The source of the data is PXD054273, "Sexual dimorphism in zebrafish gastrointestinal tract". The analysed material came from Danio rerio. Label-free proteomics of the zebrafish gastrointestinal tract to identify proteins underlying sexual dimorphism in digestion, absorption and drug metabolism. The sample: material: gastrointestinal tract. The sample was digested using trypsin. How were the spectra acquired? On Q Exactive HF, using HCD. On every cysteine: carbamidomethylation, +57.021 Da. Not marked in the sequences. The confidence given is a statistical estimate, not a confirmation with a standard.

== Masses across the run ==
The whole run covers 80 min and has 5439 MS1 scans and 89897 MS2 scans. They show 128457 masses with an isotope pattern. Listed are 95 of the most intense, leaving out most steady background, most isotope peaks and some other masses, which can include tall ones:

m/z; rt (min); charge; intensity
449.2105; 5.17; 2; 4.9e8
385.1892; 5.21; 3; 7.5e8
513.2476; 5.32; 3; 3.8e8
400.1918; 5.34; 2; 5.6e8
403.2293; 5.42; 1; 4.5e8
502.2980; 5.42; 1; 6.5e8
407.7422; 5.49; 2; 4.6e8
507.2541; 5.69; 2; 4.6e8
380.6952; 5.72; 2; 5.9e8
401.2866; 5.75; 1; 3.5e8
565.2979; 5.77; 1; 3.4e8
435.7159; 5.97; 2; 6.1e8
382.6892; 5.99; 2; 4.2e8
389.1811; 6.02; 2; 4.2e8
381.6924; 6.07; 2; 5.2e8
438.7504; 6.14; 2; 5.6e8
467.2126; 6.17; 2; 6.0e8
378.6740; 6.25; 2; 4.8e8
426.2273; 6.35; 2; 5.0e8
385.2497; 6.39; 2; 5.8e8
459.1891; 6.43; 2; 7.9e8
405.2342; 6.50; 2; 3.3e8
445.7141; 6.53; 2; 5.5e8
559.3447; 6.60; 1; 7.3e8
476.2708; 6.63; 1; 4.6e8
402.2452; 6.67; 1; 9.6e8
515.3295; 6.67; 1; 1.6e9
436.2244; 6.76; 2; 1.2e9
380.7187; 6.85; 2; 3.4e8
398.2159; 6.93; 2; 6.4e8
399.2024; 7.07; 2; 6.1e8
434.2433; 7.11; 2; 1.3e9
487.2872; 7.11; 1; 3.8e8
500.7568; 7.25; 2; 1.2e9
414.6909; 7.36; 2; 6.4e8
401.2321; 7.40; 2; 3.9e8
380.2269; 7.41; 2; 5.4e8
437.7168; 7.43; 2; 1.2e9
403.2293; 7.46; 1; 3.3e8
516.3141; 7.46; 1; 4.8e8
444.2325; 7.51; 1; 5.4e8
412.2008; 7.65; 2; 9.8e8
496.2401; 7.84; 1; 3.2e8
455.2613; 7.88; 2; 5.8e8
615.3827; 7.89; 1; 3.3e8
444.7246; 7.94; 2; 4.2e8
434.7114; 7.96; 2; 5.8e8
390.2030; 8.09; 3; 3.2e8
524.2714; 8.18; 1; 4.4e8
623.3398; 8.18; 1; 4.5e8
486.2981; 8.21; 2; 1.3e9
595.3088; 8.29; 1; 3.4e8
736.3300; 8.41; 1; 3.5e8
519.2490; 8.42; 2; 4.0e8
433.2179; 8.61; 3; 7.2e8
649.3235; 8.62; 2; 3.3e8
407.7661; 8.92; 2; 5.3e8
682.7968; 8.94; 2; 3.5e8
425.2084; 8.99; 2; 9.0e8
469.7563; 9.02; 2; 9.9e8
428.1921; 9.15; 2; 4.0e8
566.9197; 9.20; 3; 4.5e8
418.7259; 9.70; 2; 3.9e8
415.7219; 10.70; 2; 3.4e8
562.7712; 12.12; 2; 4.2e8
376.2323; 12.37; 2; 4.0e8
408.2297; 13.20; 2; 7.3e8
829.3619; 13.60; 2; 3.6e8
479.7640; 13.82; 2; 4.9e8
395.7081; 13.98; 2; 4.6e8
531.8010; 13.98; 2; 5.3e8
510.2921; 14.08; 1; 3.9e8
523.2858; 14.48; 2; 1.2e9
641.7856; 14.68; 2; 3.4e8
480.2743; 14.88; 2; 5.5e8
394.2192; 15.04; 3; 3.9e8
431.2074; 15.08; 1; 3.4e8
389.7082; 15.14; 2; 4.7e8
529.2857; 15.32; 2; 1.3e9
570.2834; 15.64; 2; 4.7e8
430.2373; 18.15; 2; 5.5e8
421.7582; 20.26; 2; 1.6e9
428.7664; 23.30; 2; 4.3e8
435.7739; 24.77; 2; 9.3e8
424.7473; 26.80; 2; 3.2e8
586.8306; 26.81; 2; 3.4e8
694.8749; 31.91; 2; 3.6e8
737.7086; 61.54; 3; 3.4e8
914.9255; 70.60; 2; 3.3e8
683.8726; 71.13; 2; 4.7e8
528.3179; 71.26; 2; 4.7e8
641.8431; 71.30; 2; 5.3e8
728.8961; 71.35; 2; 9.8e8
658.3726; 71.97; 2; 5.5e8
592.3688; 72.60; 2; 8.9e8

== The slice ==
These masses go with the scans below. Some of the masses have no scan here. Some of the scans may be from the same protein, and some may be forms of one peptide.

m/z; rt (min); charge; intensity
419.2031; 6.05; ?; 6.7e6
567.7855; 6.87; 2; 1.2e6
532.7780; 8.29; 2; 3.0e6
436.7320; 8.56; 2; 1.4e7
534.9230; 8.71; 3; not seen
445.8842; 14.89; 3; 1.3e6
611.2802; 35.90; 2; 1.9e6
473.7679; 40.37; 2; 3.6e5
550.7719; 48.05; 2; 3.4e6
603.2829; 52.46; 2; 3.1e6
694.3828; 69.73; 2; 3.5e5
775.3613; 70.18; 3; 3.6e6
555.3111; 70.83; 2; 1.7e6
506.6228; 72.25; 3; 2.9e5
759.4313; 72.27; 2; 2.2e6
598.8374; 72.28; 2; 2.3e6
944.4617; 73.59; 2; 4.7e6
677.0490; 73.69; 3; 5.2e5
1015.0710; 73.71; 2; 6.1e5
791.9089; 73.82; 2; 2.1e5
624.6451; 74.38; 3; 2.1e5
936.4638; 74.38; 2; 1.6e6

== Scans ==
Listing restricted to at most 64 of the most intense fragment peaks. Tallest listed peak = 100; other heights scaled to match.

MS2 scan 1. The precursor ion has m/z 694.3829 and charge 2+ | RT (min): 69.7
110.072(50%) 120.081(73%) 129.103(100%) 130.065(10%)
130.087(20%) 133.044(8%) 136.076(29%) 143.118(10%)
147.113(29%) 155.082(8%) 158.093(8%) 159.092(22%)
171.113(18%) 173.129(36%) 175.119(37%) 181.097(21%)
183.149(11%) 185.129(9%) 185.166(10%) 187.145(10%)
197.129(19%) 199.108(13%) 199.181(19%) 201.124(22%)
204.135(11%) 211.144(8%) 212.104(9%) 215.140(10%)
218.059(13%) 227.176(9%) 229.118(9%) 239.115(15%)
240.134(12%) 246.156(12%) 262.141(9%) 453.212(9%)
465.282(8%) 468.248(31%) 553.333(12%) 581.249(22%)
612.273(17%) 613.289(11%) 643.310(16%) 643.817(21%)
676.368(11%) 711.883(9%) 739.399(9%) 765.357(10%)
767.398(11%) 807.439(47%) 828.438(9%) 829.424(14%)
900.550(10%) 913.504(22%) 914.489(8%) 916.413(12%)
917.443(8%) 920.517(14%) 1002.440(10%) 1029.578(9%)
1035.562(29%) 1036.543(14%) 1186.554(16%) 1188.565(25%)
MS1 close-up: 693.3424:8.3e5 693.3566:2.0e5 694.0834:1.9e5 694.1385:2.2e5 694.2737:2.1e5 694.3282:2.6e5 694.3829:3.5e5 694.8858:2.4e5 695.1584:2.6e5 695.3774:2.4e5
Identified fragments: none made
Possible sequences: unassigned

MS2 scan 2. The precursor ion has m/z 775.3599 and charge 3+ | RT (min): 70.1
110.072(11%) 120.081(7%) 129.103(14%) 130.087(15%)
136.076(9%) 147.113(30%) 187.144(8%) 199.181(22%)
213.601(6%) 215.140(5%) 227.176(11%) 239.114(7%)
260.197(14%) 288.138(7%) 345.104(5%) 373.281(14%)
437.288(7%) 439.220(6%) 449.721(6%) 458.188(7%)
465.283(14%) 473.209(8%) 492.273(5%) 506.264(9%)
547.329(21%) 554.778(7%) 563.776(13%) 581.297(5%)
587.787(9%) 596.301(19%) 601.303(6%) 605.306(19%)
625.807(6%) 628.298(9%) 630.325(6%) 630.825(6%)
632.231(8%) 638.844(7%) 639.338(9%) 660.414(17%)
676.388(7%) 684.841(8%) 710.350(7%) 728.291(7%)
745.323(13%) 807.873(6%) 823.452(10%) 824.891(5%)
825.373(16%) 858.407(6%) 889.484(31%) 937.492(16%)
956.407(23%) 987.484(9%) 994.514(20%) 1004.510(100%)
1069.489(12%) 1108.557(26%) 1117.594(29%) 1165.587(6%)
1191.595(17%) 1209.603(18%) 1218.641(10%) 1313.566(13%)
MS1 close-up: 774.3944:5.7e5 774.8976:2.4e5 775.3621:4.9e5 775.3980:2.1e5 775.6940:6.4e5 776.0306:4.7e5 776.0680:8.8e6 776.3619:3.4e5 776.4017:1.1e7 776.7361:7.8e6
Identified fragments: y1 = 147.11, y3 = 439.22, y5 = 581.30, y7 = 825.37, y8 = 956.41, y9 = 1069.49, y11 = 1313.57, b4 = 473.21, b5 = 601.30, b8^2 = 449.72, b9^2 = 506.26, b10^2 = 563.78, b11^2 = 628.30, b12^2 = 684.84, b14^2 = 807.87, y1-H2O = 129.10, y1-NH3 = 130.09, b10-H2O^2 = 554.78, b11-CH4SO = 1191.60, immonium Y = 136.08
Possible sequences: {"M[Oxidation]T[Dehydrated]IEKPAELDELMDEAAYEK": 0.45, "M[Oxidation]TIE[Dehydrated]KPAELDELMDEAAYEK": 0.35}

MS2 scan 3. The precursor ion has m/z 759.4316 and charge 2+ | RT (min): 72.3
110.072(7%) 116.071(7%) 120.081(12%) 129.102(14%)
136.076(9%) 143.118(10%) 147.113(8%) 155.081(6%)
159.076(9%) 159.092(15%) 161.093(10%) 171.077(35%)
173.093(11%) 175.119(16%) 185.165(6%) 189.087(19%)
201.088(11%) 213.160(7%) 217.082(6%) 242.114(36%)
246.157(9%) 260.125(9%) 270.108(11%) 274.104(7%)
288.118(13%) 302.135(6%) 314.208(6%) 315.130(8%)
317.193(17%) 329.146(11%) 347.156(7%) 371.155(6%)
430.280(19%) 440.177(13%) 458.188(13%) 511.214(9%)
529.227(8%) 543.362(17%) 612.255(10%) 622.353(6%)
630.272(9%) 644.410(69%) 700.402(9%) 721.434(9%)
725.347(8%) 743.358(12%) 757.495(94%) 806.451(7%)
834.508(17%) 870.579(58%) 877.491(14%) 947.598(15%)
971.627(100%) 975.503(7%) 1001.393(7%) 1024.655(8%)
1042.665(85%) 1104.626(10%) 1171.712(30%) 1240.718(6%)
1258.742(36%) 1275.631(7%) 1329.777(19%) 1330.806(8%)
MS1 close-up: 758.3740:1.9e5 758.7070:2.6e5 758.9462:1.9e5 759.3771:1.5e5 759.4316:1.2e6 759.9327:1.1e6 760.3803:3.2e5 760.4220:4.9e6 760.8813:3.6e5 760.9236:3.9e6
Identified fragments: y1 = 175.12, y2 = 246.16, y3 = 317.19, y4 = 430.28, y5 = 543.36, y6 = 644.41, y7 = 757.50, y8 = 870.58, y9 = 971.63, y10 = 1042.67, y11 = 1171.71, y12 = 1258.74, y13 = 1329.78, b2 = 189.09, b3 = 260.13, b4 = 347.16, b10 = 975.50, y10-H2O = 1024.66, y12-H2O = 1240.72, b2-H2O = 171.08, b3-H2O = 242.11, b4-H2O = 329.15, b5-H2O = 458.19, b6-H2O = 529.23, b7-H2O = 630.27, b8-H2O = 743.36, a2 = 161.09, internal TA-H2O = 155.08, internal AS = 159.08, internal TA = 173.09, internal EA = 201.09, internal SE = 217.08, internal ASE-H2O = 270.11, internal ASE = 288.12, internal EAT = 302.14
Possible sequences: {"STASEATLITLLAAR": 0.99}

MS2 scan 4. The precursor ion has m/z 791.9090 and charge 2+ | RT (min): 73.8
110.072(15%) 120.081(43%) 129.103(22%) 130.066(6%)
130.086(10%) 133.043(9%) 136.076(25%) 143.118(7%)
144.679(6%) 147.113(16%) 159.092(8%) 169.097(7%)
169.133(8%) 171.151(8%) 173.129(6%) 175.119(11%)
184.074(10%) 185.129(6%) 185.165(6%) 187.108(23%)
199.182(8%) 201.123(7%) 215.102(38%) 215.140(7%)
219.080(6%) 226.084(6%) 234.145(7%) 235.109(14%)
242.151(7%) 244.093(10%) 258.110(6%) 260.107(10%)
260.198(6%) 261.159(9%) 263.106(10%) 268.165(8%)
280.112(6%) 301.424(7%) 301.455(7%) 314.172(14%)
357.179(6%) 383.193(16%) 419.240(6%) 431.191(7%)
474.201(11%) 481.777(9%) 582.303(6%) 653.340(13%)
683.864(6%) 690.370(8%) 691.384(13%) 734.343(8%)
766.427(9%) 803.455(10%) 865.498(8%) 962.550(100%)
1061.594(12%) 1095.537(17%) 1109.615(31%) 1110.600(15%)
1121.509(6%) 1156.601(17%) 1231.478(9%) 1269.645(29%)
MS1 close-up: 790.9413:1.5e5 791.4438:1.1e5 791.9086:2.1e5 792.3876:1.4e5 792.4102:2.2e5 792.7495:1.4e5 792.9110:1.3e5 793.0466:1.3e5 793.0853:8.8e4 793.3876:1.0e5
Identified fragments: y1 = 175.12, y3 = 419.24, y4 = 582.30, y5 = 653.34, y6 = 766.43, y7 = 865.50, y8 = 962.55, y8^2 = 481.78, y9 = 1109.62, y10 = 1269.65, b2 = 215.10, b3 = 314.17, b4 = 474.20, a2 = 187.11, internal IA = 185.13, internal AY = 235.11, internal VC = 260.11, internal PVIAYF = 691.38, immonium F = 120.08, immonium C(cam) = 133.04, immonium Y = 136.08
Possible sequences: {"DVVCFPVIAYFPR": 0.99}

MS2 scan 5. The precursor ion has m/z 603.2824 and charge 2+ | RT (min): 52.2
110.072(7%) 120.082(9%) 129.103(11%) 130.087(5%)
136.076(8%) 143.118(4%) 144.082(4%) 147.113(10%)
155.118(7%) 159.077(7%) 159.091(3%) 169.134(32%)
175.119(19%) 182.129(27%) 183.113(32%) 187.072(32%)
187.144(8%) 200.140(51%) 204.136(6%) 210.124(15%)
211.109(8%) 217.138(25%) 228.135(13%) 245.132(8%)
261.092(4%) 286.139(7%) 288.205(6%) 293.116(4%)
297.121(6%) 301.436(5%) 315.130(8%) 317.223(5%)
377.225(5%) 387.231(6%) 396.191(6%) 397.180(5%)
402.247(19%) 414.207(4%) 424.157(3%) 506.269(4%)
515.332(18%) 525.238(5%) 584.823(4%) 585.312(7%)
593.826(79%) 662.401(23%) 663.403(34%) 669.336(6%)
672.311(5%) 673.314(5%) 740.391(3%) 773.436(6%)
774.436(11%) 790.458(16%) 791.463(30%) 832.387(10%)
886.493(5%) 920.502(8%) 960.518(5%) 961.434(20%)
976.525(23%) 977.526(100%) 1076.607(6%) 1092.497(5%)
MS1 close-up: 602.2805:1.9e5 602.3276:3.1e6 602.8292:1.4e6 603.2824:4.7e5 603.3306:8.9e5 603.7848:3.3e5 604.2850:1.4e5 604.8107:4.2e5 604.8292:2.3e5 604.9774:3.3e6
Identified fragments: y1 = 147.11, y3 = 377.23, y4 = 506.27, y5 = 669.34, y6 = 832.39, y7 = 961.43, b2 = 245.13, y1-H2O = 129.10, y1-NH3 = 130.09, a2 = 217.14, immonium Y = 136.08
Possible sequences: {"LMEYYEMVK": 0.90}

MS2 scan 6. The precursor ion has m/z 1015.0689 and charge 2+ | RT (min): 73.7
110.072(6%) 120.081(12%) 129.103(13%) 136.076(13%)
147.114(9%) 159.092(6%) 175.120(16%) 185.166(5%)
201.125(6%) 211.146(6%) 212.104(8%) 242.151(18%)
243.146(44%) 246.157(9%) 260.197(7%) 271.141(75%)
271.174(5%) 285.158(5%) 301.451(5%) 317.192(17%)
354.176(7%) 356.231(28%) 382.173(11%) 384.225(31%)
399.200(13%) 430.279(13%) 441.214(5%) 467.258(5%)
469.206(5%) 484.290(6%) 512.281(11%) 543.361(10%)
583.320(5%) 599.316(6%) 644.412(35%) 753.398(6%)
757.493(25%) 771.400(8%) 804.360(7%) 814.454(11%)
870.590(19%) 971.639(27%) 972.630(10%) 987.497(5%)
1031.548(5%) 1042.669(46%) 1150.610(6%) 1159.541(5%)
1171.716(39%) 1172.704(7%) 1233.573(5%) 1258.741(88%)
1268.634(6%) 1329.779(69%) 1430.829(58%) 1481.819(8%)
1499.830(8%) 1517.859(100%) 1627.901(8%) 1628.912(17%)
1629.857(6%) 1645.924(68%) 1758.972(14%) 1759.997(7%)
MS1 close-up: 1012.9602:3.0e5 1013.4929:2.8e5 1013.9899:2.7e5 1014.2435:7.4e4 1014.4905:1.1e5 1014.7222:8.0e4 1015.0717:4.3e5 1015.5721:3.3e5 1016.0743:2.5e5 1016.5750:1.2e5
Relative to scan 3, this peptide measures about 511.27 Da heavier. The peaks in common include scan 3's y6, y7, y8, y9, y10, y11, y12 and y13. Shifted by that mass: scan 3's b3 to 771.40 (b9 here).
Identified fragments: y1 = 175.12, y2 = 246.16, y3 = 317.19, y4 = 430.28, y5 = 543.36, y6 = 644.41, y7 = 757.49, y8 = 870.59, y9 = 971.64, y10 = 1042.67, y11 = 1171.72, y12 = 1258.74, y13 = 1329.78, y14 = 1430.83, y15 = 1517.86, y16 = 1645.92, y17 = 1758.97, b4 = 271.14, b5 = 384.23, b6 = 512.28, b7 = 599.32, b9 = 771.40, y15-H2O = 1499.83, y16-H2O = 1627.90, y16-NH3 = 1628.91, y16-H2O^2 = 814.45, b9-H2O = 753.40, a4 = 243.15, a5 = 356.23, a6 = 484.29, internal IQ = 242.15
Possible sequences: {"GGGVIQSTASEATLITLLAAR": 0.99}

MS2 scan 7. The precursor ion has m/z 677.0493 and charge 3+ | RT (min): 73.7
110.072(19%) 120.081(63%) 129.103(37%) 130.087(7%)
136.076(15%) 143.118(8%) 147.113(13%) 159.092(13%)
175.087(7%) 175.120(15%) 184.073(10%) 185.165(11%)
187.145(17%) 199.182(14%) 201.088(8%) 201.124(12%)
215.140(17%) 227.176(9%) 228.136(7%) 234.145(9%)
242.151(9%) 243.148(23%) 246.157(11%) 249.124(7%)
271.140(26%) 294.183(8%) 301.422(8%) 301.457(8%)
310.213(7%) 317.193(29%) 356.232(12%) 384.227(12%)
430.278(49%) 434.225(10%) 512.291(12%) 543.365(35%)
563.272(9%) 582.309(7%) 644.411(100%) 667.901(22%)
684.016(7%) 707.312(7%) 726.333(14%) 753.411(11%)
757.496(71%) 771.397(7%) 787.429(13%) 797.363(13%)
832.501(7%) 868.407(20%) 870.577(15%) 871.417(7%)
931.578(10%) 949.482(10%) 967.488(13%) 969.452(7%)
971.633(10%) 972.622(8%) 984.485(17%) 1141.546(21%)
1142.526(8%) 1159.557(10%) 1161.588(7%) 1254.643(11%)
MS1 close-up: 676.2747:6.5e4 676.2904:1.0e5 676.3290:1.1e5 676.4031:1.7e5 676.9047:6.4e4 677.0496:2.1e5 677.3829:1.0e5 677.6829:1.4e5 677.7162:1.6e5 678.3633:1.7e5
The same neutral mass as scan 6, in a different charge state and at about the same time. The peaks in common include scan 6's y2, y3, y4, y5, y6, y7, y8 and y9.
Identified fragments: y1 = 175.12, y2 = 246.16, y3 = 317.19, y4 = 430.28, y5 = 543.37, y6 = 644.41, y7 = 757.50, y8 = 870.58, y9 = 971.63, b4 = 271.14, b5 = 384.23, b6 = 512.29, b9 = 771.40, b13 = 1159.56, b11-H2O = 969.45, b13-H2O = 1141.55, b13-NH3 = 1142.53, b14-H2O = 1254.64, a4 = 243.15, a5 = 356.23, internal TL-CO = 187.15, internal LI-CO = 199.18, internal EA = 201.09, internal TL = 215.14, internal LI = 227.18, internal IQ = 242.15
Possible sequences: {"GGGVIQSTASEATLITLLAAR": 0.99}

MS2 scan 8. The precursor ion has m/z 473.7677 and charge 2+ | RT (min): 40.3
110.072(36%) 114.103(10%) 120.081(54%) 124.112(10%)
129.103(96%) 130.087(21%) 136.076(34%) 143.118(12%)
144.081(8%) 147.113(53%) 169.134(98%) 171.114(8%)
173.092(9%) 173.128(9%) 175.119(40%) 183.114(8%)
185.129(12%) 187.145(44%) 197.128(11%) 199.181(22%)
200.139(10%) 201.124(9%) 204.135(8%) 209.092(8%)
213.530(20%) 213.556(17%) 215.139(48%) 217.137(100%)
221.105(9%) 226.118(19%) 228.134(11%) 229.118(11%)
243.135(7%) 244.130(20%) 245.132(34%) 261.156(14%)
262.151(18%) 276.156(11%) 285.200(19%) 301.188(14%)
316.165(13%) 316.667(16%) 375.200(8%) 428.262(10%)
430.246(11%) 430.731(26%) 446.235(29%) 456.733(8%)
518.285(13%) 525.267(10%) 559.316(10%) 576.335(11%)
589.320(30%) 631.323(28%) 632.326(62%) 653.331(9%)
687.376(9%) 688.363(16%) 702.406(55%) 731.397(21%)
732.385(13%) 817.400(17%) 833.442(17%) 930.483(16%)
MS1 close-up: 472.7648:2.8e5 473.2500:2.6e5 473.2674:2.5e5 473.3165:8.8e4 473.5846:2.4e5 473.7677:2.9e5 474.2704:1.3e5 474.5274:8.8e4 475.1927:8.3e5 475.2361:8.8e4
Identified fragments: y1 = 147.11, y2 = 276.16, y4 = 518.29, y5 = 589.32, y6 = 702.41, y7 = 833.44, b2 = 245.13, y1-H2O = 129.10, y1-NH3 = 130.09, a2 = 217.14
Possible sequences: {"LMIALEEK": 0.99}

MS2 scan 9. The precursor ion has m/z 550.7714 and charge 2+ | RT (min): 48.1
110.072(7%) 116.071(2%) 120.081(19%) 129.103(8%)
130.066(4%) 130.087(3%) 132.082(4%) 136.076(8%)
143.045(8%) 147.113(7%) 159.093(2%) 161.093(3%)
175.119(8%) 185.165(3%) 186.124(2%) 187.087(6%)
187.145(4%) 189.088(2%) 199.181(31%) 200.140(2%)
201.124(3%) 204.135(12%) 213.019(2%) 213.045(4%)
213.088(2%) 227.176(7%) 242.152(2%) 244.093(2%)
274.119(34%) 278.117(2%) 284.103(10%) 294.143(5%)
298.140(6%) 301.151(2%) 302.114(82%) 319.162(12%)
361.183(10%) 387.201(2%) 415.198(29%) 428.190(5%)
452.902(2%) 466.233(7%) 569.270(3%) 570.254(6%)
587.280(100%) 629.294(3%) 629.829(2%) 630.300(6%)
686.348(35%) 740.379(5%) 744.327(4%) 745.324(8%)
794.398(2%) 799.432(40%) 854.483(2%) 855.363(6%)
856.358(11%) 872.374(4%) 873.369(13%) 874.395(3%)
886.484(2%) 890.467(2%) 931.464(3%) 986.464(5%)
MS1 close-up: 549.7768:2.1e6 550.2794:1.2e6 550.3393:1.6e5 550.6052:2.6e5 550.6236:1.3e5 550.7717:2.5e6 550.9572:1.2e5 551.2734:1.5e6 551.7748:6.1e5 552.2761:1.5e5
Identified fragments: y1 = 175.12, y3 = 361.18, y5 = 587.28, y5^2 = 294.14, y6 = 686.35, y7 = 799.43, b2 = 302.11, b3 = 415.20, y5-H2O = 569.27, y5-NH3 = 570.25, b2-H2O = 284.10, a2 = 274.12, a3 = 387.20, immonium W = 159.09
Possible sequences: {"DWLVPEGER": 0.99}

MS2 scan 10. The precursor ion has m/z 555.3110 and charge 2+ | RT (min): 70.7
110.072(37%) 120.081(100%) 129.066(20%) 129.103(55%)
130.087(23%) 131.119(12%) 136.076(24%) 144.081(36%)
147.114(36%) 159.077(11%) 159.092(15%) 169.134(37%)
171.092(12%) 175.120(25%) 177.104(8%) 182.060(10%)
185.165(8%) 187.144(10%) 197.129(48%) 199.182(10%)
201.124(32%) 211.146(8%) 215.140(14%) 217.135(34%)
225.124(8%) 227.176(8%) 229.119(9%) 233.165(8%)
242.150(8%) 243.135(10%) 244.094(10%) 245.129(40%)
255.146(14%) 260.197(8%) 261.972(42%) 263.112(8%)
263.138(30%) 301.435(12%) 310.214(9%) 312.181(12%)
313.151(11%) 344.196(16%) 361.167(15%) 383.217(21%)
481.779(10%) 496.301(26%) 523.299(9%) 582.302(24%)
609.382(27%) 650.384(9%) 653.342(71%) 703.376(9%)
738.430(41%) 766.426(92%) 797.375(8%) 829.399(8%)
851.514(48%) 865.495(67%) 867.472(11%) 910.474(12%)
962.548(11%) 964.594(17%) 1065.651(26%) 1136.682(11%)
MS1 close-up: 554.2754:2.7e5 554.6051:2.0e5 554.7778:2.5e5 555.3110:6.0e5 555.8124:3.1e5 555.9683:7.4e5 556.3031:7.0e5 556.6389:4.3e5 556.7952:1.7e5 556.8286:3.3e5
Relative to scan 4, this peptide measures about 473.20 Da lighter. The peaks in common include that scan's y1, y4, y5, y6, y7, y8 and y8^2.
Identified fragments: y1 = 175.12, y4 = 582.30, y5 = 653.34, y6 = 766.43, y7 = 865.50, y8 = 962.55, y8^2 = 481.78, b2 = 245.13, b3 = 344.20, y2-NH3 = 255.15, a2 = 217.14, internal PVI = 310.21, immonium F = 120.08, immonium Y = 136.08
Possible sequences: {"FPVIAYFPR": 0.99}

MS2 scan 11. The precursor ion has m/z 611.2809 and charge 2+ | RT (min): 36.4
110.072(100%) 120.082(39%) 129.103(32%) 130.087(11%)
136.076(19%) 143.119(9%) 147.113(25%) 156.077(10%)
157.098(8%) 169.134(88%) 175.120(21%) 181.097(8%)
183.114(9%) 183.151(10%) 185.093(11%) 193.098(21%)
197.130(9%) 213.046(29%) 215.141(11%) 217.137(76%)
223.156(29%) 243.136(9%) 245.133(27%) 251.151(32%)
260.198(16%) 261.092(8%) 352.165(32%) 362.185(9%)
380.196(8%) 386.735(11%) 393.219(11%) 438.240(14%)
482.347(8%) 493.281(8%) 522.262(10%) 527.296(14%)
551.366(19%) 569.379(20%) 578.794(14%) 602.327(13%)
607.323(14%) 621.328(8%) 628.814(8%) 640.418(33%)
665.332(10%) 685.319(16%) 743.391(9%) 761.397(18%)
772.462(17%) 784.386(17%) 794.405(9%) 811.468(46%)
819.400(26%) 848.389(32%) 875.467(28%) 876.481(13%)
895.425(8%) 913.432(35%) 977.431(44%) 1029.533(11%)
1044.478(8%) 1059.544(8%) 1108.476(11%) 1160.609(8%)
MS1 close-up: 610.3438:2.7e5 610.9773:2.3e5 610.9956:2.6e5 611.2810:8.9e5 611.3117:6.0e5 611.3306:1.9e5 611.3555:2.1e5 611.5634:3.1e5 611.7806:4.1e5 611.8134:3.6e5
Compared with scan 5, this peptide measures about 16.00 Da heavier. The peaks in common include that scan's b2 and y1. Shifted by that mass: scan 5's y3 to 393.22, y4 to 522.26, y5 to 685.32, y6 to 848.39, y7 to 977.43.
Identified fragments: y1 = 147.11, y3 = 393.22, y4 = 522.26, y5 = 685.32, y6 = 848.39, y7 = 977.43, y8 = 1108.48, b2 = 245.13, y1-H2O = 129.10, y1-NH3 = 130.09, y5-CH4SO = 621.33, y6-CH4SO = 784.39, y7-CH4SO = 913.43, y8-CH4SO = 1044.48, a2 = 217.14, immonium Y = 136.08
Possible sequences: {"LMEYYEM[Oxidation]VK": 0.99}

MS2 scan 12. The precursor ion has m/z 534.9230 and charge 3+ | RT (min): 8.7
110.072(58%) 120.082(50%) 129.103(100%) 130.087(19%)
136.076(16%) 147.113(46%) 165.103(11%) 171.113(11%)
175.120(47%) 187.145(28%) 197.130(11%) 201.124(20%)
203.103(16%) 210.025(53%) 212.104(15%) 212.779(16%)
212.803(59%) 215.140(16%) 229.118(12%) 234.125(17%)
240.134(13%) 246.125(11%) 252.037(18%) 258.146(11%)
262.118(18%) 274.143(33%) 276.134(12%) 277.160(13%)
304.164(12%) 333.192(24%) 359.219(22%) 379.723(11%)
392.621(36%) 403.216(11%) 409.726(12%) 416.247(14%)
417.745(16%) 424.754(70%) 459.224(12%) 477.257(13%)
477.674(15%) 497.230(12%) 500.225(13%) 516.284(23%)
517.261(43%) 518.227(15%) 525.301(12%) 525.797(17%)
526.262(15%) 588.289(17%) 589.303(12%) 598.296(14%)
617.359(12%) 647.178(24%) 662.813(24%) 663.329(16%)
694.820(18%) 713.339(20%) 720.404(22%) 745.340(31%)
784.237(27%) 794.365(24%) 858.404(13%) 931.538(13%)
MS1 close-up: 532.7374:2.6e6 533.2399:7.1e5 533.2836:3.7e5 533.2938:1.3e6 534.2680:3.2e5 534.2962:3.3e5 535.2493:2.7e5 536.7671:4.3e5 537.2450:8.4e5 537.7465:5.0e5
Identified fragments: none made
Possible sequences: no confident match

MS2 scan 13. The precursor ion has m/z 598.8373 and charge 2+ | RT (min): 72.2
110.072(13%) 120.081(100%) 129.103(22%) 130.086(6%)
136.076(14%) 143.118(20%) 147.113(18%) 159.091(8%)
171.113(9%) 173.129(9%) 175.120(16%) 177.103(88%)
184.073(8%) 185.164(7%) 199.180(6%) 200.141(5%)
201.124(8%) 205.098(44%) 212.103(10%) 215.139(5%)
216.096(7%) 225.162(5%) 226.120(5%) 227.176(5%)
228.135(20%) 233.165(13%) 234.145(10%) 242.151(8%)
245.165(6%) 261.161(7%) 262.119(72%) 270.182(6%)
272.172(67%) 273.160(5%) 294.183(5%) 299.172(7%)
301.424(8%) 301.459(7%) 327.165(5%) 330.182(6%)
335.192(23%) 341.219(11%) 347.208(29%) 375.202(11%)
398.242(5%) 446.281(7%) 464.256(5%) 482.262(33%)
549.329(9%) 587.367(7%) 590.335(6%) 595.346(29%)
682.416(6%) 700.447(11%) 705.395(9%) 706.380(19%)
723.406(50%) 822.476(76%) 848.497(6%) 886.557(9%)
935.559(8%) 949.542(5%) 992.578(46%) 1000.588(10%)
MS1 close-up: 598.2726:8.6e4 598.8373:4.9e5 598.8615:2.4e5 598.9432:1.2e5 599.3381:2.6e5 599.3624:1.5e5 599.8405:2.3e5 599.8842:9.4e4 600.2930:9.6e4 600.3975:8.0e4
Identified fragments: y1 = 147.11, y2 = 234.15, y3 = 335.19, y4 = 482.26, y5 = 595.35, y6 = 723.41, y7 = 822.48, y8 = 935.56, y9 = 992.58, b2 = 205.10, b3 = 262.12, b4 = 375.20, y1-H2O = 129.10, y1-NH3 = 130.09, y4-H2O = 464.26, y6-H2O = 705.40, y6-NH3 = 706.38, a2 = 177.10, a4 = 347.21, internal GL-CO = 143.12, internal GL = 171.11, internal VQ-CO = 200.14, internal VQ = 228.14, internal IF-CO = 233.17, internal QI = 242.15, internal IF = 261.16, internal GLV = 270.18, internal LVQ = 341.22, internal GLVQ = 398.24, immonium F = 120.08
Possible sequences: {"GFGLVQIFTSK": 0.99}

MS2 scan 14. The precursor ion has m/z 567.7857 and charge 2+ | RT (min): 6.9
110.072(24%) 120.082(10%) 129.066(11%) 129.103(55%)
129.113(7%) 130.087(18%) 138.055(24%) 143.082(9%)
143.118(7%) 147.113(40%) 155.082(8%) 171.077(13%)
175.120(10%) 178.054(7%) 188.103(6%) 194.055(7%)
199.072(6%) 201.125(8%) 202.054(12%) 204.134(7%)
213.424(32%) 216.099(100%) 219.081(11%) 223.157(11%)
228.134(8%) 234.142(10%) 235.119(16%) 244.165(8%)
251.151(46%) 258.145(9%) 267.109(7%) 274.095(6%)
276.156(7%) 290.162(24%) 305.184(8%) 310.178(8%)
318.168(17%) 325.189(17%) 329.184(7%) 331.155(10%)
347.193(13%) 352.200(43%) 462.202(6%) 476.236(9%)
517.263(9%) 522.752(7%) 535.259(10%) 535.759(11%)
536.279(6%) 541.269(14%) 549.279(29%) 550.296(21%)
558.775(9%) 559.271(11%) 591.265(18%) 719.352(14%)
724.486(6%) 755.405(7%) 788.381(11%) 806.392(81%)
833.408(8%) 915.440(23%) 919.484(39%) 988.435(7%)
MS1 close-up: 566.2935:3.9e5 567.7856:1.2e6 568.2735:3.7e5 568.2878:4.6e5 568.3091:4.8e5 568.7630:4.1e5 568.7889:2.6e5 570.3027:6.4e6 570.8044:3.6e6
Identified fragments: y1 = 147.11, y2 = 276.16, y3 = 347.19, y4 = 476.24, y5 = 591.27, y6 = 719.35, y7 = 806.39, y8 = 919.48, y9^2 = 517.26, b2 = 216.10, b3 = 329.18, b7 = 788.38, y1-H2O = 129.10, y1-NH3 = 130.09, y2-H2O = 258.15, b2-NH3 = 199.07, a2 = 188.10, precursor-NH3^2 = 559.27
Possible sequences: {"TNISKDEAEK": 0.99}

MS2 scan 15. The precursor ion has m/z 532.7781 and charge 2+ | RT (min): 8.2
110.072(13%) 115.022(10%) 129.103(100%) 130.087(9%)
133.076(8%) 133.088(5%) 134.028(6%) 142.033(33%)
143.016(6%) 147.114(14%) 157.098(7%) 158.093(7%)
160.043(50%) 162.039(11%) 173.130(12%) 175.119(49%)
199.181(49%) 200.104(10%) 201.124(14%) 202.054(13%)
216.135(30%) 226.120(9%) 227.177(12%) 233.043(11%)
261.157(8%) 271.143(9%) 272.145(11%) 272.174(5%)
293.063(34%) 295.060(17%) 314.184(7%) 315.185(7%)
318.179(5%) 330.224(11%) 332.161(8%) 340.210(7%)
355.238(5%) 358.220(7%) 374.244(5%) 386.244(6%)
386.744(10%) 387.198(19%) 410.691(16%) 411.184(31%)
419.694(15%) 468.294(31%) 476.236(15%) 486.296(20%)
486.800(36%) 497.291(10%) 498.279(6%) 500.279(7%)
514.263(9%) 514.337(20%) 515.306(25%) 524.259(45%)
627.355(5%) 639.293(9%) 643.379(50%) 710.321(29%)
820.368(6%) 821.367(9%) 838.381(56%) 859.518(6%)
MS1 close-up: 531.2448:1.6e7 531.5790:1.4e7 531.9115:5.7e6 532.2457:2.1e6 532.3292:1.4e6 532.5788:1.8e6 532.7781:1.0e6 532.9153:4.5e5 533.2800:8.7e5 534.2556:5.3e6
Identified fragments: y1 = 175.12, y3 = 387.20, y4 = 524.26, y5 = 639.29, y6 = 710.32, y7 = 838.38, y7^2 = 419.69, y8^2 = 476.24, b2 = 227.18, b3 = 355.24, y1-NH3 = 158.09, y7-H2O = 820.37, y7-H2O^2 = 410.69, y7-NH3^2 = 411.18, a2 = 199.18, immonium H = 110.07
Possible sequences: {"LIQADHPDR": 0.99}

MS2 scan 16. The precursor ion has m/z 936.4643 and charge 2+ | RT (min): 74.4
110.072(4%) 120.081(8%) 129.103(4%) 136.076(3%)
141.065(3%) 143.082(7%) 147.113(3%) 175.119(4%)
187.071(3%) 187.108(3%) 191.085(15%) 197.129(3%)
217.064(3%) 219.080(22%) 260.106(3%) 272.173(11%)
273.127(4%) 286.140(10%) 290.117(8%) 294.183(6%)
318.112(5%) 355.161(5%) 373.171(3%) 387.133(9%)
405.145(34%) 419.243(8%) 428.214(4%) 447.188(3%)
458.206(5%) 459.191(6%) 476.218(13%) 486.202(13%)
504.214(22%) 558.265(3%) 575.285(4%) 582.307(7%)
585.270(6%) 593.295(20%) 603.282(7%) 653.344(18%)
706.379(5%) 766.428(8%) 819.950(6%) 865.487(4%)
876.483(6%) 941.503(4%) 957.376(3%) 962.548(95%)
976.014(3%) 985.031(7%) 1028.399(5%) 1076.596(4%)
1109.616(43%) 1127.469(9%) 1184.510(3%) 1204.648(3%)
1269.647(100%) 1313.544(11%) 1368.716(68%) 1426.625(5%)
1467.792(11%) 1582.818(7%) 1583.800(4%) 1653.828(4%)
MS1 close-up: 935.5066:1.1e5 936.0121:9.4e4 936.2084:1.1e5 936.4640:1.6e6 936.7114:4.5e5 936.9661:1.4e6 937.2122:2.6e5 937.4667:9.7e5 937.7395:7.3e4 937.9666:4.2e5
Compared with scan 4, this peptide measures about 289.11 Da heavier. The peaks in common include scan 4's y3, y4, y5, y6, y7, y8, y9 and y10. Moved by the same mass: scan 4's b2 to 504.21 (b5 here), b3 to 603.28 (b6 here).
Identified fragments: y1 = 175.12, y2 = 272.17, y3 = 419.24, y4 = 582.31, y5 = 653.34, y6 = 766.43, y7 = 865.49, y8 = 962.55, y9 = 1109.62, y10 = 1269.65, y11 = 1368.72, y12 = 1467.79, y13 = 1582.82, b2 = 219.08, b3 = 290.12, b4 = 405.15, b5 = 504.21, b6 = 603.28, b4-H2O = 387.13, b5-H2O = 486.20, b6-H2O = 585.27, a2 = 191.09, a5 = 476.22, a6 = 575.29, internal AD = 187.07, internal PV = 197.13, internal VC = 260.11, internal ADV = 286.14, internal MAD = 318.11, immonium F = 120.08, immonium Y = 136.08
Possible sequences: {"SMADVVCFPVIAYFPR": 0.99}

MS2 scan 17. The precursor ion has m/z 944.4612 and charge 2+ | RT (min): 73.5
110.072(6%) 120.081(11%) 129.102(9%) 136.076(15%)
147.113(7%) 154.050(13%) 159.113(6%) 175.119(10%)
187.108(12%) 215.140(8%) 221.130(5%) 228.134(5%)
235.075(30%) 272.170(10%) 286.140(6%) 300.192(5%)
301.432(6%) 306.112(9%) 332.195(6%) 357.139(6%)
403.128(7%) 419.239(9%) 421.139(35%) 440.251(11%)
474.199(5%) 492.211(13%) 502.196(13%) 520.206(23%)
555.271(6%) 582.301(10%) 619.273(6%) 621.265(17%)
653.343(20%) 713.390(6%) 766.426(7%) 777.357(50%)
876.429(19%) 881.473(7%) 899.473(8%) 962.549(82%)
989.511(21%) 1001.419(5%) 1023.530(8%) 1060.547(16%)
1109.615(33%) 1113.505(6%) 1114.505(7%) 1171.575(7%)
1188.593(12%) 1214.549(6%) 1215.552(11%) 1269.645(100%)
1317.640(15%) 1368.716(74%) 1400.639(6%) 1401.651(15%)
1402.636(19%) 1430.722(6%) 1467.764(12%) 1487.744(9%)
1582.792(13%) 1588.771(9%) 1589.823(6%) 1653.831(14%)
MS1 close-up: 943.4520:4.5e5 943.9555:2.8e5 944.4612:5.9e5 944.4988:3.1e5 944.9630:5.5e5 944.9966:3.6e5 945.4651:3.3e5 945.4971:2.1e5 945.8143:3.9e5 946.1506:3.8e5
Against scan 16, the neutral mass is about 15.99 Da heavier. Recurring here: that scan's y5, y6, y8, y9, y10, y11, y12 and y13. Moved by the same mass: scan 16's b2 to 235.08, b3 to 306.11, b4 to 421.14, b5 to 520.21, b6 to 619.27.
Identified fragments: y1 = 175.12, y2 = 272.17, y3 = 419.24, y4 = 582.30, y5 = 653.34, y6 = 766.43, y8 = 962.55, y9 = 1109.62, y10 = 1269.65, y11 = 1368.72, y12 = 1467.76, y13 = 1582.79, y14 = 1653.83, b2 = 235.08, b3 = 306.11, b4 = 421.14, b5 = 520.21, b6 = 619.27, b4-CH4SO = 357.14, b4-H2O = 403.13, b5-H2O = 502.20, b11-CH4SO = 1171.58, a5 = 492.21, internal ADV = 286.14, internal DVVC = 474.20, immonium F = 120.08, immonium Y = 136.08
Possible sequences: {"SM[Oxidation]ADVVCFPVIAYFPR": 0.99}

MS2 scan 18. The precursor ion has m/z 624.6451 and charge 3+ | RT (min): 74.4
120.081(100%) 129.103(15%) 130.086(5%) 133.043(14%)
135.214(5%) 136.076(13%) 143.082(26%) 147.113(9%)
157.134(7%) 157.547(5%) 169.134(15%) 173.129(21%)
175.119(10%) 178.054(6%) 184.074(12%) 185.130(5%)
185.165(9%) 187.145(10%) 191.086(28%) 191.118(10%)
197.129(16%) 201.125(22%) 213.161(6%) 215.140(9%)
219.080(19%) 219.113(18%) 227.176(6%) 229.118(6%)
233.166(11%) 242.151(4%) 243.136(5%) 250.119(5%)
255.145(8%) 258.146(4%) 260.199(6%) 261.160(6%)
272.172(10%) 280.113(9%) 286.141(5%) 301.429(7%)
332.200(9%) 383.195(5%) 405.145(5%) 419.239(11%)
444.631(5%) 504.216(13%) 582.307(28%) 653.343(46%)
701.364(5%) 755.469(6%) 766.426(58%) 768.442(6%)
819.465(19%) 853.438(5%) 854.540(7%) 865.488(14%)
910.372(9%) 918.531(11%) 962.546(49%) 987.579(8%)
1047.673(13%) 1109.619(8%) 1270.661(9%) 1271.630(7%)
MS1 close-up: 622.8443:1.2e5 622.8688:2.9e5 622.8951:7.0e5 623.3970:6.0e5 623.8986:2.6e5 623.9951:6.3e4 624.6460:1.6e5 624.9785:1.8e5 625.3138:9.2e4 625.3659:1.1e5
Same neutral mass as scan 16, at another charge and at about the same time. Shared peaks include scan 16's y2, y3, y4, y5, y6, y7, y8 and y9.
Identified fragments: y1 = 175.12, y2 = 272.17, y3 = 419.24, y4 = 582.31, y5 = 653.34, y6 = 766.43, y7 = 865.49, y8 = 962.55, y9 = 1109.62, b2 = 219.08, b4 = 405.15, b5 = 504.22, b8 = 910.37, y2-NH3 = 255.15, a2 = 191.09, internal IA-CO = 157.13, internal PV-CO = 169.13, internal IA = 185.13, internal VI-CO = 185.17, internal PV = 197.13, internal VI = 213.16, internal ADV = 286.14, immonium F = 120.08, immonium C(cam) = 133.04, immonium Y = 136.08
Possible sequences: {"SMADVVCFPVIAYFPR": 0.99}

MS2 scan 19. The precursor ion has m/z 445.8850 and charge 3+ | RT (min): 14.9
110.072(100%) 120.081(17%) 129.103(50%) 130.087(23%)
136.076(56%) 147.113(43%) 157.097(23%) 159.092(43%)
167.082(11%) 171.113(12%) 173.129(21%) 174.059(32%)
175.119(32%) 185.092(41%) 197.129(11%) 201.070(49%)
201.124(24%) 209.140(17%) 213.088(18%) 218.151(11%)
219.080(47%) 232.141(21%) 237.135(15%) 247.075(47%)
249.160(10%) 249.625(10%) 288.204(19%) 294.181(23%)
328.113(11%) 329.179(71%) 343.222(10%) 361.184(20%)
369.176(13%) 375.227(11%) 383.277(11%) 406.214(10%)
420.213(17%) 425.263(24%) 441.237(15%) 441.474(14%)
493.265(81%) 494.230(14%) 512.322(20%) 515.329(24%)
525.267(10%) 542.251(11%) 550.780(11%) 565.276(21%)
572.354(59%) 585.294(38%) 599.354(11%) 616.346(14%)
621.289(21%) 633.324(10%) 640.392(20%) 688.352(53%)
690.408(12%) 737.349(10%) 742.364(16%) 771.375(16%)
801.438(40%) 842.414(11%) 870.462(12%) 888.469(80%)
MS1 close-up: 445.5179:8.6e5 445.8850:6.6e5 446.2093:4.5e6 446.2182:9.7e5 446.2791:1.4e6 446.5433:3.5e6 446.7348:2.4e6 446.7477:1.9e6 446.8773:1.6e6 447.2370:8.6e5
Identified fragments: y1 = 175.12, y2 = 288.20, y3 = 425.26, y4 = 585.29, y5 = 771.38, y6 = 842.41, b2 = 237.14, b5 = 565.28, a2 = 209.14, immonium H = 110.07, immonium W = 159.09
Possible sequences: {"HVQEAWCHIR": 0.99}
Probably mixed in: RLIESPDYQSK, 3+, precursor 445.90. Ions: y1 = 147.11, b3 = 383.28, b4 = 512.32, y4 = 525.27, b5 = 599.35, y6 = 737.35

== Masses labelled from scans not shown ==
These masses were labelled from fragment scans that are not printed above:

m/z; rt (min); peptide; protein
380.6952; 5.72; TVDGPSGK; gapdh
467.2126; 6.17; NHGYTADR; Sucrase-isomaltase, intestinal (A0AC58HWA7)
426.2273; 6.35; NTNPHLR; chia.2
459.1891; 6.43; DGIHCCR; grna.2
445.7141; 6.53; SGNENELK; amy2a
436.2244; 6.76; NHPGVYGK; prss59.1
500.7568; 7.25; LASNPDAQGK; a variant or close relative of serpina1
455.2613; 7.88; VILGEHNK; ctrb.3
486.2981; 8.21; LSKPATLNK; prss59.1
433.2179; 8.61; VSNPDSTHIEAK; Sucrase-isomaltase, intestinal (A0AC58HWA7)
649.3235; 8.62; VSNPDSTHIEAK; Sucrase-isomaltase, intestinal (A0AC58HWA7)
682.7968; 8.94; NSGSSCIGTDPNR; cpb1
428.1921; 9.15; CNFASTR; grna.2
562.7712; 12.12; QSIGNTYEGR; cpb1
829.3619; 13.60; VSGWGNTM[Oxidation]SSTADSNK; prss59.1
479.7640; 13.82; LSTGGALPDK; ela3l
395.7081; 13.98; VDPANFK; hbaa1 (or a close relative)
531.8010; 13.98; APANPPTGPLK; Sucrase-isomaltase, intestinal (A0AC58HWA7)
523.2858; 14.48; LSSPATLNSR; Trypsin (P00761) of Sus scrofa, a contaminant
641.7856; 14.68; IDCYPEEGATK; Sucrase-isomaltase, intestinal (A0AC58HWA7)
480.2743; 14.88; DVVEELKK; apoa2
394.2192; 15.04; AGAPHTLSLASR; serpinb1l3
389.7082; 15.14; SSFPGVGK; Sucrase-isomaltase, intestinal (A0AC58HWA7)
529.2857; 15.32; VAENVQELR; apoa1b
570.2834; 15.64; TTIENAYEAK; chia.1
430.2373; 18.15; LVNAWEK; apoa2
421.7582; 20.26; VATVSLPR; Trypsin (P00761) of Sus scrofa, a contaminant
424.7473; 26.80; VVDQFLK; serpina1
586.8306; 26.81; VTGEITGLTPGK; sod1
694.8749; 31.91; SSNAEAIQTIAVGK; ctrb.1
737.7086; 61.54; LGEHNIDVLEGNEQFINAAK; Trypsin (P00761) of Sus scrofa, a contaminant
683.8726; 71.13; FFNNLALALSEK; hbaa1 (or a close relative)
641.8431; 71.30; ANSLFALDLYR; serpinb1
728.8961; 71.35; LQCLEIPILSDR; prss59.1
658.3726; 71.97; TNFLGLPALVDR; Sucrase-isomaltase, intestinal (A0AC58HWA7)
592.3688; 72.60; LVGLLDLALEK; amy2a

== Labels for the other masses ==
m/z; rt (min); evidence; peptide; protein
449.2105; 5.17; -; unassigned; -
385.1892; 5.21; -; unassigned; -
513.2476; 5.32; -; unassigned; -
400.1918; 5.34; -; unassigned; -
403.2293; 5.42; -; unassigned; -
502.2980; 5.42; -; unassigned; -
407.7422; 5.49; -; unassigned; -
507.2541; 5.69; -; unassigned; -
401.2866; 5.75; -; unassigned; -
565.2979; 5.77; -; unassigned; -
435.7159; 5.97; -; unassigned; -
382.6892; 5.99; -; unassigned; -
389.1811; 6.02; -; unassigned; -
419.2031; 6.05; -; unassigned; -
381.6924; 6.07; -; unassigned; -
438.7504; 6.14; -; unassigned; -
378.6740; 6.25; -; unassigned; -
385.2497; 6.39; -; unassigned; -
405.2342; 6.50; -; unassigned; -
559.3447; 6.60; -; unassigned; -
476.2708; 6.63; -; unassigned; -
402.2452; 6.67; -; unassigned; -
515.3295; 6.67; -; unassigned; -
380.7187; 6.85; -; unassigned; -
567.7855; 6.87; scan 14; TNISKDEAEK; mrpl12
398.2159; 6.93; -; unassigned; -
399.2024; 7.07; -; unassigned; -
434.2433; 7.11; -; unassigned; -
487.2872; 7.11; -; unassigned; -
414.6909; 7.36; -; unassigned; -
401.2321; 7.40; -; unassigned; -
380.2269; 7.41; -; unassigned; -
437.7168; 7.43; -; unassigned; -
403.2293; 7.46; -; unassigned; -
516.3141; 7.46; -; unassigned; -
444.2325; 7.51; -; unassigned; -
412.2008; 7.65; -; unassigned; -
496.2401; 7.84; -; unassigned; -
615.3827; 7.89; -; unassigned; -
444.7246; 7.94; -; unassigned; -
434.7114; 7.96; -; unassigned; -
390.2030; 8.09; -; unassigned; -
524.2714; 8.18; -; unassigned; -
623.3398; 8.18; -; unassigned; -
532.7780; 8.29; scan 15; LIQADHPDR; ddc
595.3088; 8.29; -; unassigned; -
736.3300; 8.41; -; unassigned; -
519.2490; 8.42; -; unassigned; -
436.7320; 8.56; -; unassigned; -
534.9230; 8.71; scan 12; unassigned; -
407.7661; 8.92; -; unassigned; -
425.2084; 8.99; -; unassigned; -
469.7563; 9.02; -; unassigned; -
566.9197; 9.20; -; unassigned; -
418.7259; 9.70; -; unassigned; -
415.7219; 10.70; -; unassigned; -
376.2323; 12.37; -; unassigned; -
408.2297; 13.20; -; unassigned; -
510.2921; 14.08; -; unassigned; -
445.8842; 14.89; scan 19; HVQEAWCHIR; ddc
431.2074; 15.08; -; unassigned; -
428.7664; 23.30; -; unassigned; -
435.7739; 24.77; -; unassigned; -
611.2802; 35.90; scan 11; LMEYYEM[Oxidation]VK; gstr
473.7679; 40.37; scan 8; LMIALEEK; gstr
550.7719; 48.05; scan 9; DWLVPEGER; gstr
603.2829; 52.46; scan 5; LMEYYEMVK; gstr
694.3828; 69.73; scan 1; unassigned; -
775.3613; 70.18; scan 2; M[Oxidation]T[Dehydrated]IEKPAELDELMDEAAYEK (site uncertain); gcshb
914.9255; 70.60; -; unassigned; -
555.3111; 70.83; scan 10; FPVIAYFPR; gstr
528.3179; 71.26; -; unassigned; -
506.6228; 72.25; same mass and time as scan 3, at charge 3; STASEATLITLLAAR; ddc
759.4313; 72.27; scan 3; STASEATLITLLAAR; ddc
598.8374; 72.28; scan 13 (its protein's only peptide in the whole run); GFGLVQIFTSK; vkorc1 (rests on one peptide)
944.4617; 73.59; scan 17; SM[Oxidation]ADVVCFPVIAYFPR; gstr
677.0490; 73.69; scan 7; GGGVIQSTASEATLITLLAAR; ddc
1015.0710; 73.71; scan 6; GGGVIQSTASEATLITLLAAR; ddc
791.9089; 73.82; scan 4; DVVCFPVIAYFPR; gstr
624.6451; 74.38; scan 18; SMADVVCFPVIAYFPR; gstr
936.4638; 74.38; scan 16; SMADVVCFPVIAYFPR; gstr

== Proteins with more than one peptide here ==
- Scans 3, 6, 7, 15 and 19: 4 peptides of Aromatic-L-amino-acid decarboxylase (ddc, Q7SZR0). These scans cover residues 140-160, 166-174 and 459-468 of its 480 residues.
- Scans 4, 5, 8, 9, 10, 11, 16, 17 and 18: 6 peptides of Glutathione S-transferase rho (gstr, Q1L907). These scans cover residues 19-26, 120-128, 166-181 and 192-200 of its 226 residues.